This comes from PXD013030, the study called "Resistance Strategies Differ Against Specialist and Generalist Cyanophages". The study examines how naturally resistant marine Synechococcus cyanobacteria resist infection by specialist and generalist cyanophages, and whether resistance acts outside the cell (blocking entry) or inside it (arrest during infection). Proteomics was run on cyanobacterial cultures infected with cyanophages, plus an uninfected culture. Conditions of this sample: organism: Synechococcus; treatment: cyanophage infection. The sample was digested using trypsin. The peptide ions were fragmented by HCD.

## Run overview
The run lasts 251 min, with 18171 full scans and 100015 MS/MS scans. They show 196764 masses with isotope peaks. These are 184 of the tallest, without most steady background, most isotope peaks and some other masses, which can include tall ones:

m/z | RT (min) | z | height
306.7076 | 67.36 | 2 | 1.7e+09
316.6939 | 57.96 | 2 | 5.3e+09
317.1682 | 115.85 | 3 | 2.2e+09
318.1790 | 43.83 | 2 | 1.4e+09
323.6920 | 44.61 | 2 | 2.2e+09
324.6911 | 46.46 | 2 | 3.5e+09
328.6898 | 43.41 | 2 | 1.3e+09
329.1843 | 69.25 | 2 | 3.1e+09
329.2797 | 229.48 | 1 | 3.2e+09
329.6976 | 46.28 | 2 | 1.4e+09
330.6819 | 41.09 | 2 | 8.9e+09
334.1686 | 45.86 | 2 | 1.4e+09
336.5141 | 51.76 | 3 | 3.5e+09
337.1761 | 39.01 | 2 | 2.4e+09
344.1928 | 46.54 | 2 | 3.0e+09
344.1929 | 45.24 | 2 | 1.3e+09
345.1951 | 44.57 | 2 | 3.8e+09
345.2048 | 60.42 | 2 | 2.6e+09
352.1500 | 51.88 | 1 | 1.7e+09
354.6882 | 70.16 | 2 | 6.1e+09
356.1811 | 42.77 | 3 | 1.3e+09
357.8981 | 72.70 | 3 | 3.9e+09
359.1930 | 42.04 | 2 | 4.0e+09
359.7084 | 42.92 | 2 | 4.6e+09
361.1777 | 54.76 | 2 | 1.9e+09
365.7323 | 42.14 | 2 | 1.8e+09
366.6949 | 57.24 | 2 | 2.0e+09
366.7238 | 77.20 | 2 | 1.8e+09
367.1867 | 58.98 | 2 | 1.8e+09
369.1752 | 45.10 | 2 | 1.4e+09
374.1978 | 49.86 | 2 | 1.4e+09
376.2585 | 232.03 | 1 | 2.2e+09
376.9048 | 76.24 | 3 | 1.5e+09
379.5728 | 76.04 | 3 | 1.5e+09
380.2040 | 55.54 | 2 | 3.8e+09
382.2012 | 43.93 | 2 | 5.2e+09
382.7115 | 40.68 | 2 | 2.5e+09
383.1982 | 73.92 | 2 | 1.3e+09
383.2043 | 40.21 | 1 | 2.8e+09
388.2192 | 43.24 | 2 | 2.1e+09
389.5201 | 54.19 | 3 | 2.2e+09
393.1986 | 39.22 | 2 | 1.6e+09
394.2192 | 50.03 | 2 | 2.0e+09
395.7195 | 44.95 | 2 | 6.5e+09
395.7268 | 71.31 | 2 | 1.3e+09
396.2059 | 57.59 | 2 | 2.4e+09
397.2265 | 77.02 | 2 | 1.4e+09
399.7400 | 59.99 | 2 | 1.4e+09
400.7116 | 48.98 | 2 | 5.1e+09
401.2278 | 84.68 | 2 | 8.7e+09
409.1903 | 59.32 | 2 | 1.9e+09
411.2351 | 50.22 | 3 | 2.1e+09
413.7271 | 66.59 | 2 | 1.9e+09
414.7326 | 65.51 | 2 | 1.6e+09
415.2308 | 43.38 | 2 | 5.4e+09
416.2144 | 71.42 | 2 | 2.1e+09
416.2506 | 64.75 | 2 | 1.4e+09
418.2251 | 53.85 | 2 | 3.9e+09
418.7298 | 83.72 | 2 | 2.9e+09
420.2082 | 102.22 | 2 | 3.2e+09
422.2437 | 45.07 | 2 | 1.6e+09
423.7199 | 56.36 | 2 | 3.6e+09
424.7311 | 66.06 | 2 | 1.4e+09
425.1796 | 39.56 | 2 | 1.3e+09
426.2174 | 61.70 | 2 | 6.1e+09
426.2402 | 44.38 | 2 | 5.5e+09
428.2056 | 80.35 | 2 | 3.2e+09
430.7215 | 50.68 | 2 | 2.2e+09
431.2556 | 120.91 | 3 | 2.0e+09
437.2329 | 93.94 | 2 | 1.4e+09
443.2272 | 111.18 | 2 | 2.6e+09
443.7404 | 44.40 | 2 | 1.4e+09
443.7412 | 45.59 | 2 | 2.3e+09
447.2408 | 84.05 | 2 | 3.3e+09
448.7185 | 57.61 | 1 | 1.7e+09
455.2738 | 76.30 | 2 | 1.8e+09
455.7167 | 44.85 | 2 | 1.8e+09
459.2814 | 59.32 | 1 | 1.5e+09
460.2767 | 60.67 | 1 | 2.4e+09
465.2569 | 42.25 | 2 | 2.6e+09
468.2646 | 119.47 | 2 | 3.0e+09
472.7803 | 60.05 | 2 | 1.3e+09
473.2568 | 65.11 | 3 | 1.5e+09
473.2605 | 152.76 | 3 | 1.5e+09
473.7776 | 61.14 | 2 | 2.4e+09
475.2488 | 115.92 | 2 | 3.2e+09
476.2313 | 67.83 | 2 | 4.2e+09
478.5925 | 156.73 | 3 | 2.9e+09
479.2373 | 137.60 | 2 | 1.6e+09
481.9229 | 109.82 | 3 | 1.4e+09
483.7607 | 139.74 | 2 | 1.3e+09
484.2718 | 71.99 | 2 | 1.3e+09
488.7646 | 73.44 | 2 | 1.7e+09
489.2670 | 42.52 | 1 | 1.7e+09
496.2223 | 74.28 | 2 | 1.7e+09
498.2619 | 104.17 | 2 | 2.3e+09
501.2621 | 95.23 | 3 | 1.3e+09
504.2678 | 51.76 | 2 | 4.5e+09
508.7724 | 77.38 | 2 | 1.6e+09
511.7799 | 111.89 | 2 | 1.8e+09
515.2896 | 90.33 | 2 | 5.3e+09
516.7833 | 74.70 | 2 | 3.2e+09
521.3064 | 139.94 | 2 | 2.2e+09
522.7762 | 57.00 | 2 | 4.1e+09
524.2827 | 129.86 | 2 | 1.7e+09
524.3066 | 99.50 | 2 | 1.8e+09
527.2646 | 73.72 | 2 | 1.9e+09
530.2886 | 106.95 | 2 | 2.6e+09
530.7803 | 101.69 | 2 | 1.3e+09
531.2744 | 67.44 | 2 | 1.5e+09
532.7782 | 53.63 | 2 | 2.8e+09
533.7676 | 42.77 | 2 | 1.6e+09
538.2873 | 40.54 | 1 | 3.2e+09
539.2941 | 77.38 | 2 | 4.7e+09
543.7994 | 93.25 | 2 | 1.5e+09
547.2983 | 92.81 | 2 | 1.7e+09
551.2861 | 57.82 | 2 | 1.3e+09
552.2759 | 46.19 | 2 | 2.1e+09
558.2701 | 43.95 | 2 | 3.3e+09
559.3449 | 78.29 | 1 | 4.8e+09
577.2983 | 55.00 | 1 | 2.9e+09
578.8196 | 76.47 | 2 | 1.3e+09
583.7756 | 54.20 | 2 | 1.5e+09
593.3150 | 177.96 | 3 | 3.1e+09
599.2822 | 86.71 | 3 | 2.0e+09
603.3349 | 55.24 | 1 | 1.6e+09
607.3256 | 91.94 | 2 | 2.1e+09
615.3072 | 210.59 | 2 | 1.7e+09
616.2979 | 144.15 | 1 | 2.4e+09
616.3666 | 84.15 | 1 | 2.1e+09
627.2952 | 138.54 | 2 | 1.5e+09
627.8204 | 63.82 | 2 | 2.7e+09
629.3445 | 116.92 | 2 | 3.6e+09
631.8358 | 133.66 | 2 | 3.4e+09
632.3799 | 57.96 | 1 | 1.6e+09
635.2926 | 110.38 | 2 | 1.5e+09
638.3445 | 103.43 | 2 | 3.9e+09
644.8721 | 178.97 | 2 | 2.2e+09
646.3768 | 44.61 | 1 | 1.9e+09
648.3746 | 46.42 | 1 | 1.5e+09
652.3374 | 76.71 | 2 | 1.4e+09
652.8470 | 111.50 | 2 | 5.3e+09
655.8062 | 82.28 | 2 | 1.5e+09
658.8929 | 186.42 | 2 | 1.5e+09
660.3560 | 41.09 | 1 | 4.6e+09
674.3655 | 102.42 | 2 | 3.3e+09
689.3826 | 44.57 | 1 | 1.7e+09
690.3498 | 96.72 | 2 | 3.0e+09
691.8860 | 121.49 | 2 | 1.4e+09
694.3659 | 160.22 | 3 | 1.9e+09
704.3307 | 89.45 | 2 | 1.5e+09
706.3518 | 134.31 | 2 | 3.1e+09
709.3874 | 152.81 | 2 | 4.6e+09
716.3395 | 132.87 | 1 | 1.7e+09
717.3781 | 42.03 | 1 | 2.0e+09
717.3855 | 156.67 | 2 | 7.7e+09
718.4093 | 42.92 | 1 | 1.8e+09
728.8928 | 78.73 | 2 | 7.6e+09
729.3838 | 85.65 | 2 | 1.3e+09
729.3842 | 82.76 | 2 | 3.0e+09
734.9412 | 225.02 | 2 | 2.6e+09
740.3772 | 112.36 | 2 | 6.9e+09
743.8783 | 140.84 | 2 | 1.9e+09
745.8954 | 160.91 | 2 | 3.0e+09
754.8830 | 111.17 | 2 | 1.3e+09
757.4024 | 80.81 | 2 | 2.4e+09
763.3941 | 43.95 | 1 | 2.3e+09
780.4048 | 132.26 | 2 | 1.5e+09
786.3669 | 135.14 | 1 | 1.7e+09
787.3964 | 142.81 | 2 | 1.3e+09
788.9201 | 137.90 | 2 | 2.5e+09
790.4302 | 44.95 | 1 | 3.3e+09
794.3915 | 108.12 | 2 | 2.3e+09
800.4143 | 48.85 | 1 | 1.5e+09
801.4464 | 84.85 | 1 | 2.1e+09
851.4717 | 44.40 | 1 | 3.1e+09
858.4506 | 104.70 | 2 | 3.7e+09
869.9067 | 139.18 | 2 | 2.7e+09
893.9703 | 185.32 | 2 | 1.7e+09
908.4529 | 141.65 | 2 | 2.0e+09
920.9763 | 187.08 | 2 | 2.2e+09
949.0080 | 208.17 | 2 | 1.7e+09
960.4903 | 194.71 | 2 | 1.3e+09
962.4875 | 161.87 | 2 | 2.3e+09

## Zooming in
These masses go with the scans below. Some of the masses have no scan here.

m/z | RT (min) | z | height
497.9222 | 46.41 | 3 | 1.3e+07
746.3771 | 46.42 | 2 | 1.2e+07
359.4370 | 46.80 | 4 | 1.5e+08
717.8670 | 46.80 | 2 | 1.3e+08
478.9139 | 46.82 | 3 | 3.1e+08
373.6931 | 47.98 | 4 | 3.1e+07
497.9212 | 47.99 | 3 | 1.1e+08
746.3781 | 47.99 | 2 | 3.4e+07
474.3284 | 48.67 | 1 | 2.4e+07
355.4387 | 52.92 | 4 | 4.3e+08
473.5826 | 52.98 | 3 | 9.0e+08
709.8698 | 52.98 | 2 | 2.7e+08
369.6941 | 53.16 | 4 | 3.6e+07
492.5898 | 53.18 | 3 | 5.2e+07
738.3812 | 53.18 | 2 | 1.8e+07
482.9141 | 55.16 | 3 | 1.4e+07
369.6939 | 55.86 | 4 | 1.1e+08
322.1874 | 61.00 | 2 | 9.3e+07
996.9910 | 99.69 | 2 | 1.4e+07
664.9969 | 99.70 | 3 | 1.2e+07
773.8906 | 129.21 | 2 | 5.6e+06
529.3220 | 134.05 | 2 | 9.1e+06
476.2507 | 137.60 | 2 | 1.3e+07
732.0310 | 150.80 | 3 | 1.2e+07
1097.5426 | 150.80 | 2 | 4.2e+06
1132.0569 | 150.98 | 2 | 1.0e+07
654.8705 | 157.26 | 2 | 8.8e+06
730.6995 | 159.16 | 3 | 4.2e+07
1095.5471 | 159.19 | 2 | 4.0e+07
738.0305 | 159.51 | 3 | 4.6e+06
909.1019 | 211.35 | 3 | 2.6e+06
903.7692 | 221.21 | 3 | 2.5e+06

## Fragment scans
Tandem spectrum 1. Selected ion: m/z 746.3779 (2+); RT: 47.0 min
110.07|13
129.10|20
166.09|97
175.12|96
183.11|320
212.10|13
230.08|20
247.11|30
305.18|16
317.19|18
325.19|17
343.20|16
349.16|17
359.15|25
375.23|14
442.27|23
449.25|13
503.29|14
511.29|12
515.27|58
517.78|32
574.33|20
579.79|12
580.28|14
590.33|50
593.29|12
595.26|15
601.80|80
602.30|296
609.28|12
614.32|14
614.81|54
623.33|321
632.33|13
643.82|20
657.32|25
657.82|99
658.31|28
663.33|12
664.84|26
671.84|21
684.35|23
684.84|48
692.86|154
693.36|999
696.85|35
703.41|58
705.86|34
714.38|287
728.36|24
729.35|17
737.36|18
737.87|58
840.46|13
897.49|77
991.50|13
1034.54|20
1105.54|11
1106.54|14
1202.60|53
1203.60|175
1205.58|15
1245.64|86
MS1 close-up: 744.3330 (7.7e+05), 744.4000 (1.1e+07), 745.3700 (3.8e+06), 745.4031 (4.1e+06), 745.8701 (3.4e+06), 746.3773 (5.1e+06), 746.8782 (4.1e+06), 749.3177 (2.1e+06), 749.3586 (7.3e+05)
Possible sequences:
- VM[Oxidation]PNHH[Carbamidomethyl]LSQTVR, probability 75%
- other, probability 25%
Peaks accounted for:
- y1, 175.12
- y3, 375.23
- y5, 590.33
- y6, 703.41
- y7, 897.49
- y7 2+, 449.25
- y8, 1034.54
- y8 2+, 517.78
- y10, 1245.64
- y10 2+, 623.33
- y11 2+, 696.85
- b2, 247.11
- b5, 595.26
- y10-H2O 2+, 614.32
- y10-NH3 2+, 614.81
- y11-CH4SO 2+, 664.84
- b2-CH4SO, 183.11
- parent-CH4SO 2+, 714.38
- parent-NH3 2+, 737.87
- internal-PNH, 349.16
- immonium H, 110.07

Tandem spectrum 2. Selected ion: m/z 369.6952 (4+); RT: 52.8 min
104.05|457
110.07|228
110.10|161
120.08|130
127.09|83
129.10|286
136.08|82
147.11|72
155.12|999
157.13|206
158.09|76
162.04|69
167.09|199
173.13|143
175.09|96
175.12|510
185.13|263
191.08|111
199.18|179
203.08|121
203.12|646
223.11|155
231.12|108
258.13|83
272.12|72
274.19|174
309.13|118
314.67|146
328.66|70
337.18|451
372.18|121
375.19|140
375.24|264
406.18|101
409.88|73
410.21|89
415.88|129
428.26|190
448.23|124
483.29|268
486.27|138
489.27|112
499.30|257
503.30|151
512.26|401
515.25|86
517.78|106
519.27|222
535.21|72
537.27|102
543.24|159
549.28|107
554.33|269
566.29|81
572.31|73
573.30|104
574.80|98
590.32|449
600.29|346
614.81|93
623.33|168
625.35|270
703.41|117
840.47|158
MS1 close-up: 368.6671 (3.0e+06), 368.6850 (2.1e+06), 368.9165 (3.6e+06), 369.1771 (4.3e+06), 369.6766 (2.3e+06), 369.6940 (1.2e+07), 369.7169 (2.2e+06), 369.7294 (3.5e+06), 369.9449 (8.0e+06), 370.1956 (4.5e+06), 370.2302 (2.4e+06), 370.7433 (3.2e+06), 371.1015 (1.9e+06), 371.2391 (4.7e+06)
Possible sequences:
- VMPNH[Carbamidomethyl]HLSQTVR, probability 65%
- VMPNHH[Carbamidomethyl]LSQTVR, probability 10%
- other, probability 25%
Localization is not certain.
Peaks accounted for under the best match:
- y1, 175.12
- y2, 274.19
- y3, 375.24
- y4, 503.30
- y5, 590.32
- y6, 703.41
- y7, 840.47
- y8 2+, 517.78
- y9 2+, 574.80
- y10 2+, 623.33
- y10 3+, 415.88
- b2, 231.12
- y1-NH3, 158.09
- y4-NH3, 486.27
- y5-H2O, 572.31
- y5-NH3, 573.30
- y9-NH3 2+, 566.29
- y10-NH3 2+, 614.81
- a2, 203.12
- internal-PNH[Carbamidomethyl], 406.18
- internal-PNH[Carbamidomethyl]H, 543.24
- immonium M, 104.05
- immonium H, 110.07

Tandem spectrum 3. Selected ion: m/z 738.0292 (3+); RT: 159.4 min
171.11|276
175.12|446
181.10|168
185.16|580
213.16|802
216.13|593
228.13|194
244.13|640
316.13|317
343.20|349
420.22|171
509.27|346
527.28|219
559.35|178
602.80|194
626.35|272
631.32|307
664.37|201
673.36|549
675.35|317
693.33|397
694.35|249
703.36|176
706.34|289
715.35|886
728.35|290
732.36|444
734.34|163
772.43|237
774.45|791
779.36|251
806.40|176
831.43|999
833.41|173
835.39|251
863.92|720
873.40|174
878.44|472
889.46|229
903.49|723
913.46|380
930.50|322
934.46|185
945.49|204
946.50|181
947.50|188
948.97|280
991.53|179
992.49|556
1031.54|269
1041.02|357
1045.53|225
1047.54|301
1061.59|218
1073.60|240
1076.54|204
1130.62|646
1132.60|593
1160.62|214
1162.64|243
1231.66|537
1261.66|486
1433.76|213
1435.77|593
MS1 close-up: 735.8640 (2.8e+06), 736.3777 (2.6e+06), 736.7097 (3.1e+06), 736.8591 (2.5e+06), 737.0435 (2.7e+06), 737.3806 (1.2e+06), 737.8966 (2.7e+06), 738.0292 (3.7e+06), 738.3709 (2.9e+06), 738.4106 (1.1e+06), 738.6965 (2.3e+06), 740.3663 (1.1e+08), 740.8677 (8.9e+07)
Possible sequences:
- MPSAVGYQPTLGTDVGALQER with a sodium ion in place of a proton (+21.982 Da) (unlocalised), probability 40%
- other, probability 60%
Peaks accounted for:
- y1, 175.12
- y6, 673.36
- y7, 772.43
- y16 2+, 863.92
- y17 2+, 913.46
- y18 2+, 948.97
- y19 2+, 992.49
- y20 2+, 1041.02
- y20 3+, 694.35
- b3, 316.13

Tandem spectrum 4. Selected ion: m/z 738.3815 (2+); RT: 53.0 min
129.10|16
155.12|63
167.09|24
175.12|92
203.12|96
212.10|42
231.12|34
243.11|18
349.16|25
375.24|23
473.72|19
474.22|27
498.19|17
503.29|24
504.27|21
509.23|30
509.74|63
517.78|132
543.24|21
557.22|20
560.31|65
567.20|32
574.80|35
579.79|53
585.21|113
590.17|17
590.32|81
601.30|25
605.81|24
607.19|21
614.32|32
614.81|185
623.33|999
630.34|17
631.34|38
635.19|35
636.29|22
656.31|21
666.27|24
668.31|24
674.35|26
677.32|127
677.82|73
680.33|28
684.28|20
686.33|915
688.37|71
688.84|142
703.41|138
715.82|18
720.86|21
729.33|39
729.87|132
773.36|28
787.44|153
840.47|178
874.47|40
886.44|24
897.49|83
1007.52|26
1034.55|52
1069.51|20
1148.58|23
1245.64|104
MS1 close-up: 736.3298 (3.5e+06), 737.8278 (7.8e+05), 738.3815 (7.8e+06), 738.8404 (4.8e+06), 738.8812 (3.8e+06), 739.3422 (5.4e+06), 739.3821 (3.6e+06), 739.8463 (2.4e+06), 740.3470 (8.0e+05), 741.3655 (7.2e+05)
Possible sequences:
- VMPNH[Carbamidomethyl]HLSQTVR, probability 70%
- VMPNHH[Carbamidomethyl]LSQTVR, probability 5%
- other, probability 25%
Localization is not certain.
Peaks accounted for under the best match:
- y1, 175.12
- y3, 375.24
- y4, 503.29
- y5, 590.32
- y6, 703.41
- y7, 840.47
- y8, 1034.55
- y8 2+, 517.78
- y9, 1148.58
- y9 2+, 574.80
- y10, 1245.64
- y10 2+, 623.33
- y11 2+, 688.84
- b2, 231.12
- b5, 636.29
- b6, 773.36
- b7, 886.44
- y10-H2O 2+, 614.32
- y10-NH3 2+, 614.81
- y11-NH3 2+, 680.33
- a2, 203.12
- parent-NH3 2+, 729.87
- internal-PN, 212.10
- internal-PNH[Carbamidomethyl]H, 543.24

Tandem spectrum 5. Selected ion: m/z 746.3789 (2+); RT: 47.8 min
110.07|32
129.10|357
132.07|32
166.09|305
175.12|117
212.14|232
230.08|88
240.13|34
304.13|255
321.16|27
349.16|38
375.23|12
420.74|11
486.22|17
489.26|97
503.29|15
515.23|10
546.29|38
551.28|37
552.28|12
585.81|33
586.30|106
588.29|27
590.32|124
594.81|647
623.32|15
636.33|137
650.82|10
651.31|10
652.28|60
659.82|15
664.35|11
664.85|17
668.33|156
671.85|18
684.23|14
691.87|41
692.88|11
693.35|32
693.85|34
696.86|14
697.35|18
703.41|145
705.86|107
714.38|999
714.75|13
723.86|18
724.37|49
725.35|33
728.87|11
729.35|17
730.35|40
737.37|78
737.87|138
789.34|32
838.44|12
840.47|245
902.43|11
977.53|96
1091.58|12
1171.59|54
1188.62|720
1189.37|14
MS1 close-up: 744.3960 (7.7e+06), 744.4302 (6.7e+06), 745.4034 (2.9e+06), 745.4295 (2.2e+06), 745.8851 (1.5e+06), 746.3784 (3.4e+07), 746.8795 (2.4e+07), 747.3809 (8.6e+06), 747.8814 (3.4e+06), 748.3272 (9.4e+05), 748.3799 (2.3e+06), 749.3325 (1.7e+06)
Possible sequences:
- [Carbamidomethyl]-VM[Oxidation]PNHHLSQTVR, probability 85%
- other, probability 15%
Peaks accounted for:
- y1, 175.12
- y3, 375.23
- y4, 503.29
- y5, 590.32
- y6, 703.41
- y7, 840.47
- y7 2+, 420.74
- y8, 977.53
- y8 2+, 489.26
- y9, 1091.58
- y9 2+, 546.29
- y10, 1188.62
- y10 2+, 594.81
- y11 2+, 668.33
- b2, 304.13
- b4, 515.23
- b5, 652.28
- b6, 789.34
- b7, 902.43
- y10-NH3, 1171.59
- y10-H2O 2+, 585.81
- y10-NH3 2+, 586.30
- y11-CH4SO 2+, 636.33
- y11-NH3 2+, 659.82
- b2-CH4SO, 240.13
- b5-CH4SO, 588.29
- b7-CH4SO, 838.44
- a1, 129.10
- parent-CH4SO 2+, 714.38
- parent-H2O 2+, 737.37
- parent-NH3 2+, 737.87
- internal-PNH, 349.16
- internal-PNHH, 486.22
- immonium H, 110.07

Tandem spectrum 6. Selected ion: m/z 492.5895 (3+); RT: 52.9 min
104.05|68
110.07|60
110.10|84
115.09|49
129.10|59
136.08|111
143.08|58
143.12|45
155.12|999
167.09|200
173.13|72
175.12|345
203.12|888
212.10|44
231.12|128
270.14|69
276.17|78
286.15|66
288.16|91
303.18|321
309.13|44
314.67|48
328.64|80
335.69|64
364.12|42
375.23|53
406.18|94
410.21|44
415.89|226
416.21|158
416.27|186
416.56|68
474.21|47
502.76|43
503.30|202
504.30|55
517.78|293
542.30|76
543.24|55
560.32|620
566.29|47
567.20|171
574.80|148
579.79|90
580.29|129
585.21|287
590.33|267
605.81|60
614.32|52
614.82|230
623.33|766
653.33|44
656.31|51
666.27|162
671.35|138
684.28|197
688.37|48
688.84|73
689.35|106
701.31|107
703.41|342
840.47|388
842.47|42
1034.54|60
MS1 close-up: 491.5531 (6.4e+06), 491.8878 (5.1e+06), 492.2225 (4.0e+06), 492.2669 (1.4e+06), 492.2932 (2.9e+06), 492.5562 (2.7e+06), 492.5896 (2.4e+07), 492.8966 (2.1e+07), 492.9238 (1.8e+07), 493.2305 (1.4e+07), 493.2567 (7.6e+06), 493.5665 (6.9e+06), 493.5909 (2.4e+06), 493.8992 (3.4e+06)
Compared with scan 5, the neutral mass is about 16.00 Da lighter. Shared peaks include scan 5's y1, y3, y5, y6 and y7.
Possible sequences:
- VMPNH[Carbamidomethyl]HLSQTVR, probability 85%
- other, probability 15%
Peaks accounted for:
- y1, 175.12
- y3, 375.23
- y5, 590.33
- y6, 703.41
- y7, 840.47
- y8, 1034.54
- y8 2+, 517.78
- y9 2+, 574.80
- y10 2+, 623.33
- y10 3+, 415.89
- y11 2+, 688.84
- b2, 231.12
- y9-NH3 2+, 566.29
- y10-H2O 2+, 614.32
- y10-NH3 2+, 614.82
- a2, 203.12
- internal-PN, 212.10
- internal-NH[Carbamidomethyl], 309.13
- internal-PNH[Carbamidomethyl], 406.18
- internal-SQTV, 416.21
- internal-PNH[Carbamidomethyl]H, 543.24
- immonium M, 104.05
- immonium H, 110.07
- y11 2+ M+1, 689.35

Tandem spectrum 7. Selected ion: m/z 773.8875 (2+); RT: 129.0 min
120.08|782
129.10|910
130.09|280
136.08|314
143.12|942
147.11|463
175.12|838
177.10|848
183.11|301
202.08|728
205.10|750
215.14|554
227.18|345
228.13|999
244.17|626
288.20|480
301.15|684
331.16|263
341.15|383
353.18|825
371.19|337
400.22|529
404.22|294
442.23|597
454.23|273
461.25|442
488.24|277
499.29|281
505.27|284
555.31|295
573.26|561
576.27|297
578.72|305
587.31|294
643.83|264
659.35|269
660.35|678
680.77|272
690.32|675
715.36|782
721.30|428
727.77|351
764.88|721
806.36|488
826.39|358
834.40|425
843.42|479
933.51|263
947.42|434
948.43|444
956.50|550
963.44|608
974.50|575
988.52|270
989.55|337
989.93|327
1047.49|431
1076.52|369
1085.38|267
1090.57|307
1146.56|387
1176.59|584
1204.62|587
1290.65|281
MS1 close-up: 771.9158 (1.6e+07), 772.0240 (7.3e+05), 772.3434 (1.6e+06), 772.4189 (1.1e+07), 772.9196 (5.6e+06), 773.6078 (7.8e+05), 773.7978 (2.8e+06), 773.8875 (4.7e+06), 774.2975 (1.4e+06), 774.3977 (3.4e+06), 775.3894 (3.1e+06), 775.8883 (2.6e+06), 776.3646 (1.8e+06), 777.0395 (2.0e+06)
Possible sequences: no confident match

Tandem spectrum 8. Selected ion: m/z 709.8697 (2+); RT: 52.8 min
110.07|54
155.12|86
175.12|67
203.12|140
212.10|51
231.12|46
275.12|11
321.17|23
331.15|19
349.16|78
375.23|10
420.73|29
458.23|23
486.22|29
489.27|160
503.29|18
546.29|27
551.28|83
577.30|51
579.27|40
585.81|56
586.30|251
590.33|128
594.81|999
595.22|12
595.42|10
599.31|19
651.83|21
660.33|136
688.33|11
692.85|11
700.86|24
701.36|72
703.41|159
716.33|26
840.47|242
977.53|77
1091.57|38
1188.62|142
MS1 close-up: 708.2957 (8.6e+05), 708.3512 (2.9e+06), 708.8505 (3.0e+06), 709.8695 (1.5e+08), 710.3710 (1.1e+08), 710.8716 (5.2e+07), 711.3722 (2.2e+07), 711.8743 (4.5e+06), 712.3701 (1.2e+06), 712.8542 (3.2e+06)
Against scan 6, this peptide measures about 57.02 Da lighter. Shared peaks include that scan's b2, y1, y3, y5, y6 and y7. Moved by the same mass, divided by the ion's charge: that scan's y8 to 977.53, y8 2+ to 489.27, y9 2+ to 546.29, y10 2+ to 594.81, y11 2+ to 660.33.
Possible sequences:
- VMPNHHLSQTVR, probability 99%
Peaks accounted for:
- y1, 175.12
- y3, 375.23
- y4, 503.29
- y5, 590.33
- y6, 703.41
- y7, 840.47
- y7 2+, 420.73
- y8, 977.53
- y8 2+, 489.27
- y9, 1091.57
- y9 2+, 546.29
- y10, 1188.62
- y10 2+, 594.81
- y11 2+, 660.33
- b2, 231.12
- b5, 579.27
- b6, 716.33
- y10-H2O 2+, 585.81
- y10-NH3 2+, 586.30
- y11-NH3 2+, 651.83
- a2, 203.12
- parent-H2O 2+, 700.86
- parent-NH3 2+, 701.36
- internal-PN, 212.10
- internal-HH, 275.12
- internal-PNH, 349.16
- internal-PNHH, 486.22
- internal-PNHHL, 599.31
- immonium H, 110.07

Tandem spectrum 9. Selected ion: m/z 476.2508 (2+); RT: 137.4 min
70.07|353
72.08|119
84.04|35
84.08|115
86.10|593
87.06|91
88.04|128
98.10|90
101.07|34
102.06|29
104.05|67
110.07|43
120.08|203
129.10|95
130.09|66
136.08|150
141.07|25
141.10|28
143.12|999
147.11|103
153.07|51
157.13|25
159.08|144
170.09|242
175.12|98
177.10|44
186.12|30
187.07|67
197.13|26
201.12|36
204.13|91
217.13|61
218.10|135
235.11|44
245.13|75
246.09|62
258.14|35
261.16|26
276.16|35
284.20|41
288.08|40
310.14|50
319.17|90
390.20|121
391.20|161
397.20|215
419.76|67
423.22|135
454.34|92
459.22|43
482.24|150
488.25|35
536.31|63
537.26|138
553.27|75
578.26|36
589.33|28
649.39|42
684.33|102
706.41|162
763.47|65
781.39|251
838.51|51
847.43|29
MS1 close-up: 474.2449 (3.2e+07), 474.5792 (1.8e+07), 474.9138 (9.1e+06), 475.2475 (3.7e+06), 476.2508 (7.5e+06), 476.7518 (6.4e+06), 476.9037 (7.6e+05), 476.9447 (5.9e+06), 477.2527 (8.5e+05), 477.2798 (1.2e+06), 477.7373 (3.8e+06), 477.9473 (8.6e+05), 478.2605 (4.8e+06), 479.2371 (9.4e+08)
Possible sequences:
- NMGLIFEK, probability 99%
Peaks accounted for:
- y1, 147.11
- y2, 276.16
- y3, 423.22
- y4, 536.31
- y5, 649.39
- y6, 706.41
- b2, 246.09
- y1-H2O, 129.10
- y1-NH3, 130.09
- y2-H2O, 258.14
- a1, 87.06
- a2, 218.10
- internal-GLI, 284.20
- immonium E-H2O, 84.04
- immonium K-NH3, 84.08
- immonium L/I, 86.10
- immonium E, 102.06
- immonium M, 104.05
- immonium F, 120.08
Probable second peptide in the scan: KLVIPPDLAYGSR [z=3] - y1 175.12, y3 319.17, b4 454.34, y4 482.24, y5 553.27, b7 763.47, y7 781.39

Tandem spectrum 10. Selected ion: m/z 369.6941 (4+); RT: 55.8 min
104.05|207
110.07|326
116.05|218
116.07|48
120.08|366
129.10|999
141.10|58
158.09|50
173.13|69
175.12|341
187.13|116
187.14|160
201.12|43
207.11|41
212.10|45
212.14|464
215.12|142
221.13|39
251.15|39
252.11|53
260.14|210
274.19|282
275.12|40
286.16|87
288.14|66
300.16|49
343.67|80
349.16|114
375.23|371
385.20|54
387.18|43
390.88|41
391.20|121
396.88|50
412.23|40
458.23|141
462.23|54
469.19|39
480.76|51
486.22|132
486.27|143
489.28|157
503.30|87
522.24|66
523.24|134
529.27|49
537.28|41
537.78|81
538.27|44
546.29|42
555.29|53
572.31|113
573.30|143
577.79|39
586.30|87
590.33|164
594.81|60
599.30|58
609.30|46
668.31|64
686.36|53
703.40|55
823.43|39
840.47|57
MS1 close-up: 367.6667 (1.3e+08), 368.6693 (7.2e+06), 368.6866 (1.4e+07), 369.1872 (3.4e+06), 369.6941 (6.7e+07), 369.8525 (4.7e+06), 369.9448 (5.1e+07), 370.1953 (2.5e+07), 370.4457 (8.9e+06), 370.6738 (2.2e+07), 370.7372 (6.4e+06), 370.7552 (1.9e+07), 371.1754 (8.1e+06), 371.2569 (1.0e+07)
The same neutral mass as scan 6, in a different charge state, but 3 min later. A modification may sit on another residue here, which would move the fragments between the two sites. The peaks in common include that scan's y1, y3, y5 and y7.
Possible sequences:
- [Carbamidomethyl]-VMPNHHLSQTVR, probability 60%
- VM[Carbamidomethyl]PNHHLSQTVR, probability 10%
- other, probability 30%
Localization is not certain.
Peaks accounted for under the best match:
- y1, 175.12
- y2, 274.19
- y3, 375.23
- y5, 590.33
- y7, 840.47
- y9 2+, 546.29
- y10 2+, 594.81
- y10 3+, 396.88
- b2, 288.14
- b6 2+, 387.18
- y1-NH3, 158.09
- y4-NH3, 486.27
- y5-H2O, 572.31
- y5-NH3, 573.30
- y7-NH3, 823.43
- y7-NH3 2+, 412.23
- y8-NH3 2+, 480.76
- y9-H2O 2+, 537.28
- y9-NH3 2+, 537.78
- y10-NH3 2+, 586.30
- a1, 129.10
- a2, 260.14
- internal-LS-CO, 173.13
- internal-LS, 201.12
- internal-PN, 212.10
- internal-HL, 251.15
- internal-NH, 252.11
- internal-HH, 275.12
- internal-PNH, 349.16
- internal-PNHH, 486.22
- internal-PNHHL, 599.30
- immonium M, 104.05
- immonium H, 110.07

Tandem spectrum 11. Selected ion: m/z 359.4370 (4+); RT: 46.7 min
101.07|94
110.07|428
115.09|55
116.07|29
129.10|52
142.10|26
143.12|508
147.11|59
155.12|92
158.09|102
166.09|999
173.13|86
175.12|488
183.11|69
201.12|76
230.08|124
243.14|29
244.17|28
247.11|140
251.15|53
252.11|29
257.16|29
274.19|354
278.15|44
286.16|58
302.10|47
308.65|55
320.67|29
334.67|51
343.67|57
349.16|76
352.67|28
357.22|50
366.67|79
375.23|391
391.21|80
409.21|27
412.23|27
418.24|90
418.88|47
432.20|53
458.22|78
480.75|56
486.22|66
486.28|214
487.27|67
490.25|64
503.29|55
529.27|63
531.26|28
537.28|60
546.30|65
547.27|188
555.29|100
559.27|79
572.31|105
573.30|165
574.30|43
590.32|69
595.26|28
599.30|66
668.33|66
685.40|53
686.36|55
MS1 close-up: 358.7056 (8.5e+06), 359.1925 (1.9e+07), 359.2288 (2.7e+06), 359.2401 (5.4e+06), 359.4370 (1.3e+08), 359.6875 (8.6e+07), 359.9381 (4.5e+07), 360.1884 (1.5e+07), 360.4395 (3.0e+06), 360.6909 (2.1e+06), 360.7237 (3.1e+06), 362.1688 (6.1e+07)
Compared with scan 5, the neutral mass is about 57.02 Da lighter. Recurring here: scan 5's y1, y3, y4, y5 and y11 2+. Shifted by that mass: that scan's b2 to 247.11, b5 to 595.26.
Possible sequences:
- VM[Oxidation]PNHHLSQTVR, probability 99%
Peaks accounted for:
- y1, 175.12
- y2, 274.19
- y3, 375.23
- y4, 503.29
- y5, 590.32
- y11 2+, 668.33
- y11 4+, 334.67
- b2, 247.11
- b5, 595.26
- b6 2+, 366.67
- y1-NH3, 158.09
- y2-NH3, 257.16
- y3-H2O, 357.22
- y4-H2O 2+, 243.14
- y5-H2O, 572.31
- y5-NH3, 573.30
- y6-H2O, 685.40
- y7-NH3 2+, 412.23
- y8-NH3 2+, 480.75
- y9-H2O 2+, 537.28
- b2-CH4SO, 183.11
- internal-LS-CO, 173.13
- internal-LS, 201.12
- internal-HL, 251.15
- internal-NH, 252.11
- internal-PNH, 349.16
- internal-PNHH, 486.22
- internal-PNHHL, 599.30
- immonium Q, 101.07
- immonium H, 110.07

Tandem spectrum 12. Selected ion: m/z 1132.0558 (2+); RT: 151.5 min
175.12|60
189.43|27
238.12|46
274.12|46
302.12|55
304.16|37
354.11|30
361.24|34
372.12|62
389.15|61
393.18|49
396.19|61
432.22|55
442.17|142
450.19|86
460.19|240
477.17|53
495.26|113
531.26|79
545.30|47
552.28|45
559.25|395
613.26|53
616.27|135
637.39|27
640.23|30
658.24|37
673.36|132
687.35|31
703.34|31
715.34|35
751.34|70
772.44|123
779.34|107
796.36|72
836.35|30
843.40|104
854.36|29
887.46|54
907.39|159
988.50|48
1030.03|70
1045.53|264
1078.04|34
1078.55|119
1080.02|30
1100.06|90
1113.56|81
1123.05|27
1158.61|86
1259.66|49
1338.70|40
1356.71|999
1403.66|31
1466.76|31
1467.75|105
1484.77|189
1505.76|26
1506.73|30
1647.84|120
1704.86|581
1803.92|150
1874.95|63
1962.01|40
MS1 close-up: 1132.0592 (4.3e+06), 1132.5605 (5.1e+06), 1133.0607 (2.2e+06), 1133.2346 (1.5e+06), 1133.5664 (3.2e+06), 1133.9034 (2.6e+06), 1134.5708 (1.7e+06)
Possible sequences:
- [Carbamidomethyl]-M[Oxidation]PSAVGYQPTLGTDVGALQER, probability 90%
Peaks accounted for:
- y1, 175.12
- y2, 304.16
- y3, 432.22
- y4, 545.30
- y6, 673.36
- y7, 772.44
- y8, 887.46
- y9, 988.50
- y10, 1045.53
- y11, 1158.61
- y12, 1259.66
- y13, 1356.71
- y14, 1484.77
- y15, 1647.84
- y16, 1704.86
- y17, 1803.92
- y18, 1874.95
- y19, 1962.01
- y20 2+, 1030.03
- b2, 302.12
- b3, 389.15
- b4, 460.19
- b5, 559.25
- b6, 616.27
- b7, 779.34
- b8, 907.39
- y13-H2O, 1338.70
- y14-H2O, 1466.76
- y14-NH3, 1467.75
- b2-CH4SO, 238.12
- b4-CH4SO, 396.19
- b4-H2O, 442.17
- b5-CH4SO, 495.26
- b6-CH4SO, 552.28
- b7-CH4SO, 715.34
- b8-CH4SO, 843.40
- a2, 274.12
- a5, 531.26
- a7, 751.34
- parent-CH4SO 2+, 1100.06
- parent-H2O 2+, 1123.05

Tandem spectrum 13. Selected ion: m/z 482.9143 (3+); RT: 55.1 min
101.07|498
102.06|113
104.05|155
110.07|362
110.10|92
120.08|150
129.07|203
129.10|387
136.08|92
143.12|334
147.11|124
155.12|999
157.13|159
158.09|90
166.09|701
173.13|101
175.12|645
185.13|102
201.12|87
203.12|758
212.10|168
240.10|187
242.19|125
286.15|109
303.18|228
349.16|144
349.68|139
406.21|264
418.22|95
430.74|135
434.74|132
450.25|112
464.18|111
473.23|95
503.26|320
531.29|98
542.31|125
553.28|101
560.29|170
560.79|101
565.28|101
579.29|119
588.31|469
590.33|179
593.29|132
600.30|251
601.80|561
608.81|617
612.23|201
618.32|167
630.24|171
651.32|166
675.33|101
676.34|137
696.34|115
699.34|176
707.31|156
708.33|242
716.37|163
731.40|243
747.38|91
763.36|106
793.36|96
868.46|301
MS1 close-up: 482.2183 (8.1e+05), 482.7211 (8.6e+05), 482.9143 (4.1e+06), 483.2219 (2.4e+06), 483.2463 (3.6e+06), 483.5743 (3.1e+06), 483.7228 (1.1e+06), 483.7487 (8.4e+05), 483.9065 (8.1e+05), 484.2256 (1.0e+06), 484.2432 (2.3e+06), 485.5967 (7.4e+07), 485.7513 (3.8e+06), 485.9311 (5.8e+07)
Relative to scan 8, this peptide measures about 28.00 Da heavier. The peaks in common include that scan's y1. Moved by the same mass, divided by the ion's charge: that scan's y4 to 531.29, y5 to 618.32, y6 to 731.40, y7 to 868.46, y7 2+ to 434.74.
Possible sequences:
- VMPNHHLSQT[Formyl]VR, probability 80%
- VMPNHHLS[Formyl]QTVR, probability 5%
- other, probability 15%
Localization is not certain.
Peaks accounted for under the best match:
- y1, 175.12
- y4, 531.29
- y5, 618.32
- y6, 731.40
- y7, 868.46
- y7 2+, 434.74
- y8 2+, 503.26
- y9 2+, 560.29
- y10 2+, 608.81
- y1-NH3, 158.09
- b7-H2O 2+, 406.21
- a2, 203.12
- internal-PNH, 349.16
- immonium Q, 101.07
- immonium M, 104.05
- immonium H, 110.07

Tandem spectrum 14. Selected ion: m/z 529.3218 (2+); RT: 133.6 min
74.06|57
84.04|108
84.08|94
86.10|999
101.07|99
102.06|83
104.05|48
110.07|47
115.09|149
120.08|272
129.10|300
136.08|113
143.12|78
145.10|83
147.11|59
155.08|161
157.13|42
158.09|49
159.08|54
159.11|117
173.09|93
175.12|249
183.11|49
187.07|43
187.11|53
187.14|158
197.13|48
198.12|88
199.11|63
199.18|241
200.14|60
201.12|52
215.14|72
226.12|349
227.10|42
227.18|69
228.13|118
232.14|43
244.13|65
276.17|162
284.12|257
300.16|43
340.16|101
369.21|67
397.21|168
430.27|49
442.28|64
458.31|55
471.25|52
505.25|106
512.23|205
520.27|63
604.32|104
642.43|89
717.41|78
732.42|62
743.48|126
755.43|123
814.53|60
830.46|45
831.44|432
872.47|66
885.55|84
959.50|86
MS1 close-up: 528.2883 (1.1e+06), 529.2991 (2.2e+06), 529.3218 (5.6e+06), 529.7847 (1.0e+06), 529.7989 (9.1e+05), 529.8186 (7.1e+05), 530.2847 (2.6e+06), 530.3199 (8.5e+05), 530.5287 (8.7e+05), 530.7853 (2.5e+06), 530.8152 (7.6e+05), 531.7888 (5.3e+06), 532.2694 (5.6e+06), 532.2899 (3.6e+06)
Possible sequences:
- ATAATIALLGR, probability 99%
Peaks accounted for:
- y1, 175.12
- y2, 232.14
- y4, 458.31
- y6, 642.43
- y7, 743.48
- y9, 885.55
- b2, 173.09
- b3, 244.13
- y1-NH3, 158.09
- b2-H2O, 155.08
- b3-H2O, 226.12
- a2, 145.10
- immonium T, 74.06
- immonium L/I, 86.10

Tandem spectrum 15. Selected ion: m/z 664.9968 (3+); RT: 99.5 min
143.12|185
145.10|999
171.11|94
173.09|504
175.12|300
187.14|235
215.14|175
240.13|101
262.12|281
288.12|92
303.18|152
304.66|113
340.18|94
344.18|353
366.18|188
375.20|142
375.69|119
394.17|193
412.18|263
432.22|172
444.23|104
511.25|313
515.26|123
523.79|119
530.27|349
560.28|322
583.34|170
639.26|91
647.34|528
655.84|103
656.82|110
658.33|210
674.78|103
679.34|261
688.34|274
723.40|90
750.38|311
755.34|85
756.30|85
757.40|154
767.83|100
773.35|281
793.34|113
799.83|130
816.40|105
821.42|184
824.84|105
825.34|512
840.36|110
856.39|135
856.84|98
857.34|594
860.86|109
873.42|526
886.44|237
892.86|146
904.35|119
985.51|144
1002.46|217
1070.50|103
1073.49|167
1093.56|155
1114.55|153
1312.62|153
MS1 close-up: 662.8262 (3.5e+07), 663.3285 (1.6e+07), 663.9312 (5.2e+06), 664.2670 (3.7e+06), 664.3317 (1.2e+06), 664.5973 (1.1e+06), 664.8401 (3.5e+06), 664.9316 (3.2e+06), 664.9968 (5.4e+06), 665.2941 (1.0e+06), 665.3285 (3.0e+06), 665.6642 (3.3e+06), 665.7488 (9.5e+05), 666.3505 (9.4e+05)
Possible sequences:
- AVPGAADVPAAAEGQQQEQR, probability 99%
Peaks accounted for:
- y1, 175.12
- y2, 303.18
- y3, 432.22
- y4, 560.28
- y5, 688.34
- y6, 816.40
- y7, 873.42
- y8, 1002.46
- y9, 1073.49
- y12, 1312.62
- y12 2+, 656.82
- b2, 171.11
- y7-NH3, 856.39
- y14-NH3 2+, 755.34
- a2, 143.12
- internal-PAA, 240.13
- internal-PGAAD, 412.18
- internal-PGAADV, 511.25

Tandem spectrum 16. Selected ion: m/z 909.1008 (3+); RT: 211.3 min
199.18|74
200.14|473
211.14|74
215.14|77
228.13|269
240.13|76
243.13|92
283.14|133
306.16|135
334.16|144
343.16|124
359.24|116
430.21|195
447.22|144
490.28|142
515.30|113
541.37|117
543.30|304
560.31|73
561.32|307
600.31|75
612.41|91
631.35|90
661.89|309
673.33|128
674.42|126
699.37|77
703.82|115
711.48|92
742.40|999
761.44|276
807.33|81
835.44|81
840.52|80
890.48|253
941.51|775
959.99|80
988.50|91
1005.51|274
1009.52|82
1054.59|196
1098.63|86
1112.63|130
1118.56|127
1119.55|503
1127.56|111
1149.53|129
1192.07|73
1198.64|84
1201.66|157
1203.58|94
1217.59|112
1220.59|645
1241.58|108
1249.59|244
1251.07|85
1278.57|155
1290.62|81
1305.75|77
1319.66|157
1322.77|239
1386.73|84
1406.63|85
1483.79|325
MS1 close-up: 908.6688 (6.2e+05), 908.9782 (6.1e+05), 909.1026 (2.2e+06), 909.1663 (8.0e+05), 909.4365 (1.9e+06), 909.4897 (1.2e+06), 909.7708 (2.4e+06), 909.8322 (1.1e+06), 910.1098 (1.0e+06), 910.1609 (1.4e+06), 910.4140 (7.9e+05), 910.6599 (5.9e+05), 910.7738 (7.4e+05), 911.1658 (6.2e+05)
Possible sequences:
- NLDM[Oxidation]SMVDKVEQVTNDESIAMALR, probability 90%
- NLDMSM[Oxidation]VDKVEQVTNDESIAMALR, probability 10%
Localization is not certain.
Peaks accounted for under the best match:
- y3, 359.24
- y4, 490.28
- y5, 561.32
- y7, 761.44
- y8, 890.48
- y9, 1005.51
- y10, 1119.55
- y11, 1220.59
- y12, 1319.66
- y17 2+, 959.99
- y18 2+, 1009.52
- y20 2+, 1118.56
- y21 2+, 1192.07
- y22 2+, 1249.59
- b2, 228.13
- b3, 343.16
- b7, 807.33
- b10, 1149.53
- b11, 1278.57
- b12, 1406.63
- b12 2+, 703.82
- y11-NH3, 1203.58
- y22-CH4SO 2+, 1217.59
- a2, 200.14
Probable second peptide in the scan: FWPGGAFLPEQEIIGR [z=2] - b2 334.16, y8 941.51, y9 1054.59, y10 1201.66, y14 1483.79

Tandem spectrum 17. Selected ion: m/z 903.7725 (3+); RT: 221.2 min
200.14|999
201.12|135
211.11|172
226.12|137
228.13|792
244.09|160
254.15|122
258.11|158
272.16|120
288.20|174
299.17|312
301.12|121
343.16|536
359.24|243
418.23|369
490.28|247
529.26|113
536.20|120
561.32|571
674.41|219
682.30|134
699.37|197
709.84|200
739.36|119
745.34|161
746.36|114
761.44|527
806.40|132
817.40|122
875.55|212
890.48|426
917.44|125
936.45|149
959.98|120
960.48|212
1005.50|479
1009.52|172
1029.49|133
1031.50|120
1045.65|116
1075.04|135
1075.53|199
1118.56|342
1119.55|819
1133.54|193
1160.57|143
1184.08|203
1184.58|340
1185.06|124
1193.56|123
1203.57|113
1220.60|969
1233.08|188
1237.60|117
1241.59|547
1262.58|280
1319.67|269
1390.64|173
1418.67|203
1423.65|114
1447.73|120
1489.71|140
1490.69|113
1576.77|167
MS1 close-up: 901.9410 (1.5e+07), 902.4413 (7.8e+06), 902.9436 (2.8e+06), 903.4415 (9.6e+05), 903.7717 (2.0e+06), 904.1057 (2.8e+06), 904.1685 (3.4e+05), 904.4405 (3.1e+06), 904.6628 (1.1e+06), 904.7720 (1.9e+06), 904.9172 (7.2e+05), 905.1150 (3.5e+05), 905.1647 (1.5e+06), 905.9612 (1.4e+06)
Compared with scan 16, the neutral mass is about 15.98 Da lighter. The peaks in common include that scan's y8, y9, y10, y11, y12, y17 2+, y18 2+ and y20 2+. Shifted by that mass, divided by the ion's charge: scan 16's b10 to 1133.54, b11 to 1262.58, b12 to 1390.64, y21 2+ to 1184.08, y22 2+ to 1241.59.
Possible sequences:
- NLDMSMVDKVEQVTNDESIAMALR, probability 99%
Peaks accounted for:
- y2, 288.20
- y3, 359.24
- y4, 490.28
- y5, 561.32
- y6, 674.41
- y7, 761.44
- y8, 890.48
- y9, 1005.50
- y10, 1119.55
- y11, 1220.60
- y12, 1319.67
- y13, 1447.73
- y14, 1576.77
- y17 2+, 959.98
- y18 2+, 1009.52
- y19 2+, 1075.04
- y20 2+, 1118.56
- y21 2+, 1184.08
- y22 2+, 1241.59
- b2, 228.13
- b3, 343.16
- b10, 1133.54
- b11, 1262.58
- b12, 1390.64
- b13, 1489.71
- y11-NH3, 1203.57
- y22-NH3 2+, 1233.08
- b2-NH3, 211.11
- a2, 200.14
- internal-VT, 201.12
- internal-SIA-H2O, 254.15
- internal-EQ, 258.11
- internal-SIA, 272.16
- y17 2+ M+1, 960.48
- y19 2+ M+1, 1075.53
- y21 2+ M+1, 1184.58

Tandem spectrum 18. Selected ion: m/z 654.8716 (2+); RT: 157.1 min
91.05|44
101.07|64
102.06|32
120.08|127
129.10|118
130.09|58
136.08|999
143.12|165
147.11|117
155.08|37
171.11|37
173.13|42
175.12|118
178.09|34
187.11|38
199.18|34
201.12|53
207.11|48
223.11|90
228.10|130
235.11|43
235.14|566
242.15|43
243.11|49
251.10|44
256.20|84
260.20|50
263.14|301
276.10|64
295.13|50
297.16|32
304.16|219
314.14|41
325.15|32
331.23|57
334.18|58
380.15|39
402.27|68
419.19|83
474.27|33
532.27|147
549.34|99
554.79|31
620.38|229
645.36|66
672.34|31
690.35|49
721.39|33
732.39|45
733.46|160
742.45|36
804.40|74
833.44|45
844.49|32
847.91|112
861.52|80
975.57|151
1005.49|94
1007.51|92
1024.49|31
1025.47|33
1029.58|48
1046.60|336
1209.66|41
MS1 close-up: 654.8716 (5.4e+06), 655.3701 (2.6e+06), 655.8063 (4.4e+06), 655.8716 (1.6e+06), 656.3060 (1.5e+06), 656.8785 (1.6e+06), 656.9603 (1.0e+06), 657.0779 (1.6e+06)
Possible sequences:
- VYANQLAFAALK, probability 99%
Peaks accounted for:
- y1, 147.11
- y2, 260.20
- y3, 331.23
- y4, 402.27
- y5, 549.34
- y6, 620.38
- y7, 733.46
- y8, 861.52
- y9, 975.57
- y10, 1046.60
- y11, 1209.66
- b2, 263.14
- b3, 334.18
- y1-H2O, 129.10
- y1-NH3, 130.09
- y8-NH3, 844.49
- y10-NH3, 1029.58
- b6-NH3, 672.34
- a2, 235.14
- internal-YA-CO, 207.11
- internal-YA, 235.11
- internal-QL, 242.15
- internal-NQ, 243.11
- internal-ANQ, 314.14
- immonium Q, 101.07
- immonium F, 120.08
- immonium Y, 136.08

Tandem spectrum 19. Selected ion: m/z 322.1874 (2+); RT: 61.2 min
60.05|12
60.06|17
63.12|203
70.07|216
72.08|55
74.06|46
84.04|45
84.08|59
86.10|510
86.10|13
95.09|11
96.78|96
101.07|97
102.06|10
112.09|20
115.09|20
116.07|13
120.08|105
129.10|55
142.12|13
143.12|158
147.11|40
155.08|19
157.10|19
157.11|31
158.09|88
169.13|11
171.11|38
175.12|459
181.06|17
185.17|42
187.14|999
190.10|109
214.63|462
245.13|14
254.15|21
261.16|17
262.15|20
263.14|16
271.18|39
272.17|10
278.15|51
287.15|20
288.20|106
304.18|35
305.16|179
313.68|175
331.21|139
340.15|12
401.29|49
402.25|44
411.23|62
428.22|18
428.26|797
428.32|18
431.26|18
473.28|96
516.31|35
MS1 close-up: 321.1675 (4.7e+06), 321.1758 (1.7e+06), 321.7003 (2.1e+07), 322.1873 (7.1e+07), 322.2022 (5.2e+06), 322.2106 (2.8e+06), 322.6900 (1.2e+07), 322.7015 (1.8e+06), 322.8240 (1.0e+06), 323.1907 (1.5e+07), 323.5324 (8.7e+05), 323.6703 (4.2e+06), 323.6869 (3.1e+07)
Possible sequences: no peptide assigned

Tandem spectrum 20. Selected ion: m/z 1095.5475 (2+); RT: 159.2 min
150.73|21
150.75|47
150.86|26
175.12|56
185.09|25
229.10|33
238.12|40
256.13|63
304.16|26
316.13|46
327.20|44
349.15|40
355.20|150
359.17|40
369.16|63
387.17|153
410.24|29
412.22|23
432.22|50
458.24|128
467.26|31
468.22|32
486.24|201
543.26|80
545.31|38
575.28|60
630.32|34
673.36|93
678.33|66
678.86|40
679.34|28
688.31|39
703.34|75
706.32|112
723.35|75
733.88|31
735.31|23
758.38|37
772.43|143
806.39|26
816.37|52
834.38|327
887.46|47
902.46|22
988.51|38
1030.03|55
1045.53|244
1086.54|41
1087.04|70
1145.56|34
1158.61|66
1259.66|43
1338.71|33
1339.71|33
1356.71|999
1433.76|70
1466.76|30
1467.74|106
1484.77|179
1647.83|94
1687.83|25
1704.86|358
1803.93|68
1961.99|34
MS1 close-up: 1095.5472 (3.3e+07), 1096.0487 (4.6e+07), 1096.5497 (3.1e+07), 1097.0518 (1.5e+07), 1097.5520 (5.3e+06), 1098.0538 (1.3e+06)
Relative to scan 12, the neutral mass is about 73.02 Da lighter. The peaks in common include that scan's y12, y13, y14, y15, y16, y17, y19 and y20 2+. Moved by the same mass: that scan's b2 to 229.10, b3 to 316.13, b4 to 387.17, b5 to 486.24, b6 to 543.26.
Possible sequences:
- MPSAVGYQPTLGTDVGALQER, probability 99%
Peaks accounted for:
- y1, 175.12
- y2, 304.16
- y3, 432.22
- y4, 545.31
- y6, 673.36
- y7, 772.43
- y8, 887.46
- y9, 988.51
- y10, 1045.53
- y11, 1158.61
- y12, 1259.66
- y13, 1356.71
- y13 2+, 678.86
- y14, 1484.77
- y15, 1647.83
- y16, 1704.86
- y17, 1803.93
- y17 2+, 902.46
- y19, 1961.99
- y20 2+, 1030.03
- b2, 229.10
- b3, 316.13
- b4, 387.17
- b5, 486.24
- b6, 543.26
- b7, 706.32
- b8, 834.38
- b11, 1145.56
- y13-H2O, 1338.71
- y14-H2O, 1466.76
- y14-NH3, 1467.74
- y14-H2O 2+, 733.88
- y16-NH3, 1687.83
- b4-H2O, 369.16
- b7-H2O, 688.31
- b8-H2O, 816.37
- a4, 359.17
- a5, 458.24
- a7, 678.33
- a8, 806.39
- parent-H2O 2+, 1086.54
- parent-NH3 2+, 1087.04
- internal-PS, 185.09
- internal-PSA-H2O, 238.12
- internal-PSA, 256.13
- internal-GYQ, 349.15
- internal-PSAV, 355.20
- internal-PSAVG, 412.22
- internal-PSAVGY, 575.28
- y13-H2O M+1, 1339.71

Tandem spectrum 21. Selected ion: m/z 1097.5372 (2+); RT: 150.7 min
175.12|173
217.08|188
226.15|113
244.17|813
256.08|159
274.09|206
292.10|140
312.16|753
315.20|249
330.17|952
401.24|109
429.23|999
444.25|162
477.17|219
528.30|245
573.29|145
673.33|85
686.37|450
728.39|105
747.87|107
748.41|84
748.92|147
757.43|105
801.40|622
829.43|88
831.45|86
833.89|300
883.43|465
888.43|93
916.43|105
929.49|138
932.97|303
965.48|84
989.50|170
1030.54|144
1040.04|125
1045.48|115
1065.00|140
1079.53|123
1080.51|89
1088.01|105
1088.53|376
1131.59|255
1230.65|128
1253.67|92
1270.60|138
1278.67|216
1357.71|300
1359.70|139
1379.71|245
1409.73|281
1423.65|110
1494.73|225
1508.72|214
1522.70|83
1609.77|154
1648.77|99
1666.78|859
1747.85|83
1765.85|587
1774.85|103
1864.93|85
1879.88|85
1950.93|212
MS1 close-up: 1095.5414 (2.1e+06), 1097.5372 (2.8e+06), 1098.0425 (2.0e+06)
Possible sequences:
- DTLVVGDDTFTTKN[Deamidated]LEEAPK, probability 99%
Peaks accounted for:
- y2, 244.17
- y3, 315.20
- y4, 444.25
- y5, 573.29
- y6, 686.37
- y7, 801.40
- y8, 929.49
- y9, 1030.54
- y10, 1131.59
- y11, 1278.67
- y12, 1379.71
- y13, 1494.73
- y13 2+, 747.87
- y14, 1609.77
- y15, 1666.78
- y15 2+, 833.89
- y16, 1765.85
- y16 2+, 883.43
- y17, 1864.93
- y17 2+, 932.97
- y18 2+, 989.50
- y19 2+, 1040.04
- b2, 217.08
- b3, 330.17
- b4, 429.23
- b5, 528.30
- b9, 916.43
- b14, 1508.72
- b17, 1879.88
- b18, 1950.93
- y2-H2O, 226.15
- y15-H2O, 1648.77
- y16-H2O, 1747.85
- b3-H2O, 312.16
- b10-H2O, 1045.48
- a4, 401.24
- a9, 888.43
- parent-H2O 2+, 1088.53

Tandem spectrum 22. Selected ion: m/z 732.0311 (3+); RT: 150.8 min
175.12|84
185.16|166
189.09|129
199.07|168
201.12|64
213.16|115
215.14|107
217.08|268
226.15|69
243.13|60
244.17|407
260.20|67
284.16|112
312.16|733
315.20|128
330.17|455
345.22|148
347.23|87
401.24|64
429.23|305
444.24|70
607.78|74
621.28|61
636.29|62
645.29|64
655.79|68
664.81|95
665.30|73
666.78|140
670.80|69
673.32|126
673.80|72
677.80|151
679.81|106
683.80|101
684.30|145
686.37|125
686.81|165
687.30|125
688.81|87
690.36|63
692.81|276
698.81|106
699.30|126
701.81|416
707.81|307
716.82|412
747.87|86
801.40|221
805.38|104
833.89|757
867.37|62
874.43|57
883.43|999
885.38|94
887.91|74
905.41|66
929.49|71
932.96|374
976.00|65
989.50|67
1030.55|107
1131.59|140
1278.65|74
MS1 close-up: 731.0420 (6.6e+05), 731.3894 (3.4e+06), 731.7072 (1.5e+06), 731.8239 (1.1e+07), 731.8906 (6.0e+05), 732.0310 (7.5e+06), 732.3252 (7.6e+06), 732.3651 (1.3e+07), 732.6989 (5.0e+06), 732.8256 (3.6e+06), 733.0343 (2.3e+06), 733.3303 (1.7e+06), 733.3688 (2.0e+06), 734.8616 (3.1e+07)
The same neutral mass as scan 21, at another charge and at about the same time. The peaks in common include scan 21's y9, y10, y11, y13 2+, y15 2+, y16 2+, y17 2+ and y18 2+.
Possible sequences:
- DTLVVGDDTFTTKN[Deamidated]LEEAPK, probability 99%
Peaks accounted for:
- y2, 244.17
- y3, 315.20
- y4, 444.24
- y6, 686.37
- y7, 801.40
- y8, 929.49
- y9, 1030.55
- y10, 1131.59
- y11, 1278.65
- y12 2+, 690.36
- y13 2+, 747.87
- y14 2+, 805.38
- y15 2+, 833.89
- y16 2+, 883.43
- y17 2+, 932.96
- y18 2+, 989.50
- b2, 217.08
- b3, 330.17
- b4, 429.23
- y2-H2O, 226.15
- y16-H2O 2+, 874.43
- b2-H2O, 199.07
- b3-H2O, 312.16
- a2, 189.09
- a4, 401.24
- internal-LV-CO, 185.16
- internal-LV, 213.16
- internal-TL, 215.14
- internal-LE, 243.13

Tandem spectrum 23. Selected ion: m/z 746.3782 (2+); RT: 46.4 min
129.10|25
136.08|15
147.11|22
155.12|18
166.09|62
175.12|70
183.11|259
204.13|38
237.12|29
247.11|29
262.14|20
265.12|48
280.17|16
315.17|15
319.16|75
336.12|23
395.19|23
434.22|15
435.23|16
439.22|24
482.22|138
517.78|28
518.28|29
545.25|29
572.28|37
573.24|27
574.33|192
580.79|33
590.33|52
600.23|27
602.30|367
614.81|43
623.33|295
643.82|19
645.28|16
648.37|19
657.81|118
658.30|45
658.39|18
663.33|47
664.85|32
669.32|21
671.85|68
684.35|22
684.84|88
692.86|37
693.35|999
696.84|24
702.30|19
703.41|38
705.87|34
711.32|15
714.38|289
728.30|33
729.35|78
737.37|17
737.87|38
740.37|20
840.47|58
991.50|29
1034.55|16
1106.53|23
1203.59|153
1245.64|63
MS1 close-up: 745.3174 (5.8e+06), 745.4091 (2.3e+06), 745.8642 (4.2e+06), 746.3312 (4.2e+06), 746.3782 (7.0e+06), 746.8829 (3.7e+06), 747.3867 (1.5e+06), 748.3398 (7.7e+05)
Same precursor as scan 5. A modification may sit on another residue here, which would move the fragments between the two sites. Shared peaks include that scan's y1, y5, y6 and y7.
Possible sequences:
- VM[Oxidation]PNH[Carbamidomethyl]HLSQTVR, probability 90%
Peaks accounted for:
- y1, 175.12
- y5, 590.33
- y6, 703.41
- y7, 840.47
- y8, 1034.55
- y8 2+, 517.78
- y10, 1245.64
- y10 2+, 623.33
- y11 2+, 696.84
- b2, 247.11
- y10-NH3 2+, 614.81
- y11-CH4SO 2+, 664.85
- b2-CH4SO, 183.11
- b3-CH4SO, 280.17
- parent-CH4SO 2+, 714.38
- parent-H2O 2+, 737.37
- parent-NH3 2+, 737.87
- y8 2+ M+1, 518.28

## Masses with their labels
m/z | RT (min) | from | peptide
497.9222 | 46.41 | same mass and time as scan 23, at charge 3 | VM[Oxidation]PNH[Carbamidomethyl]HLSQTVR
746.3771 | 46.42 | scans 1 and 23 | VM[Oxidation]PNH[Carbamidomethyl]HLSQTVR
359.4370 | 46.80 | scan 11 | VM[Oxidation]PNHHLSQTVR
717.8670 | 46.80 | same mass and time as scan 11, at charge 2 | VM[Oxidation]PNHHLSQTVR
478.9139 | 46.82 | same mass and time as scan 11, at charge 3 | VM[Oxidation]PNHHLSQTVR
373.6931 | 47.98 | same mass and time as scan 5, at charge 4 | [Carbamidomethyl]-VM[Oxidation]PNHHLSQTVR
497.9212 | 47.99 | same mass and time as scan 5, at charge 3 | [Carbamidomethyl]-VM[Oxidation]PNHHLSQTVR
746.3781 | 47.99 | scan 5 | [Carbamidomethyl]-VM[Oxidation]PNHHLSQTVR
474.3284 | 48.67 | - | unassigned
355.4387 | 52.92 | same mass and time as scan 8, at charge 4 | VMPNHHLSQTVR
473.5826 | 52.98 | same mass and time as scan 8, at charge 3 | VMPNHHLSQTVR
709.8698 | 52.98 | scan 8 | VMPNHHLSQTVR
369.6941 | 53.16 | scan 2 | VMPNH[Carbamidomethyl]HLSQTVR (uncertain)
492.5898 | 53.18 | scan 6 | VMPNH[Carbamidomethyl]HLSQTVR
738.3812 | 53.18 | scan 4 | VMPNH[Carbamidomethyl]HLSQTVR (uncertain)
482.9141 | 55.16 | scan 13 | VMPNHHLSQT[Formyl]VR (site uncertain)
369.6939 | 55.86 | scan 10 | [Carbamidomethyl]-VMPNHHLSQTVR (uncertain)
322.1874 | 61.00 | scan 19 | unassigned
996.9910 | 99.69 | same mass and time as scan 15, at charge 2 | AVPGAADVPAAAEGQQQEQR
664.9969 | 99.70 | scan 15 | AVPGAADVPAAAEGQQQEQR
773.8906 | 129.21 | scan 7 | unassigned
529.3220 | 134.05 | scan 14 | ATAATIALLGR
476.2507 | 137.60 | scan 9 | NMGLIFEK
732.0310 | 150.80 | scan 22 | DTLVVGDDTFTTKN[Deamidated]LEEAPK
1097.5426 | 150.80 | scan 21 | DTLVVGDDTFTTKN[Deamidated]LEEAPK
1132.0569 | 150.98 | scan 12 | [Carbamidomethyl]-M[Oxidation]PSAVGYQPTLGTDVGALQER
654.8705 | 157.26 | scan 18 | VYANQLAFAALK
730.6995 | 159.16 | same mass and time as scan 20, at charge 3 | MPSAVGYQPTLGTDVGALQER
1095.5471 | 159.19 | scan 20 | MPSAVGYQPTLGTDVGALQER
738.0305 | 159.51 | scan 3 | MPSAVGYQPTLGTDVGALQER and a sodium ion in place of a proton (+21.982 Da), position not fixed by the fragments (only a guess)
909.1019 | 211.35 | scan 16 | NLDM[Oxidation]SMVDKVEQVTNDESIAMALR (site uncertain)
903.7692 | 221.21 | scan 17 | NLDMSMVDKVEQVTNDESIAMALR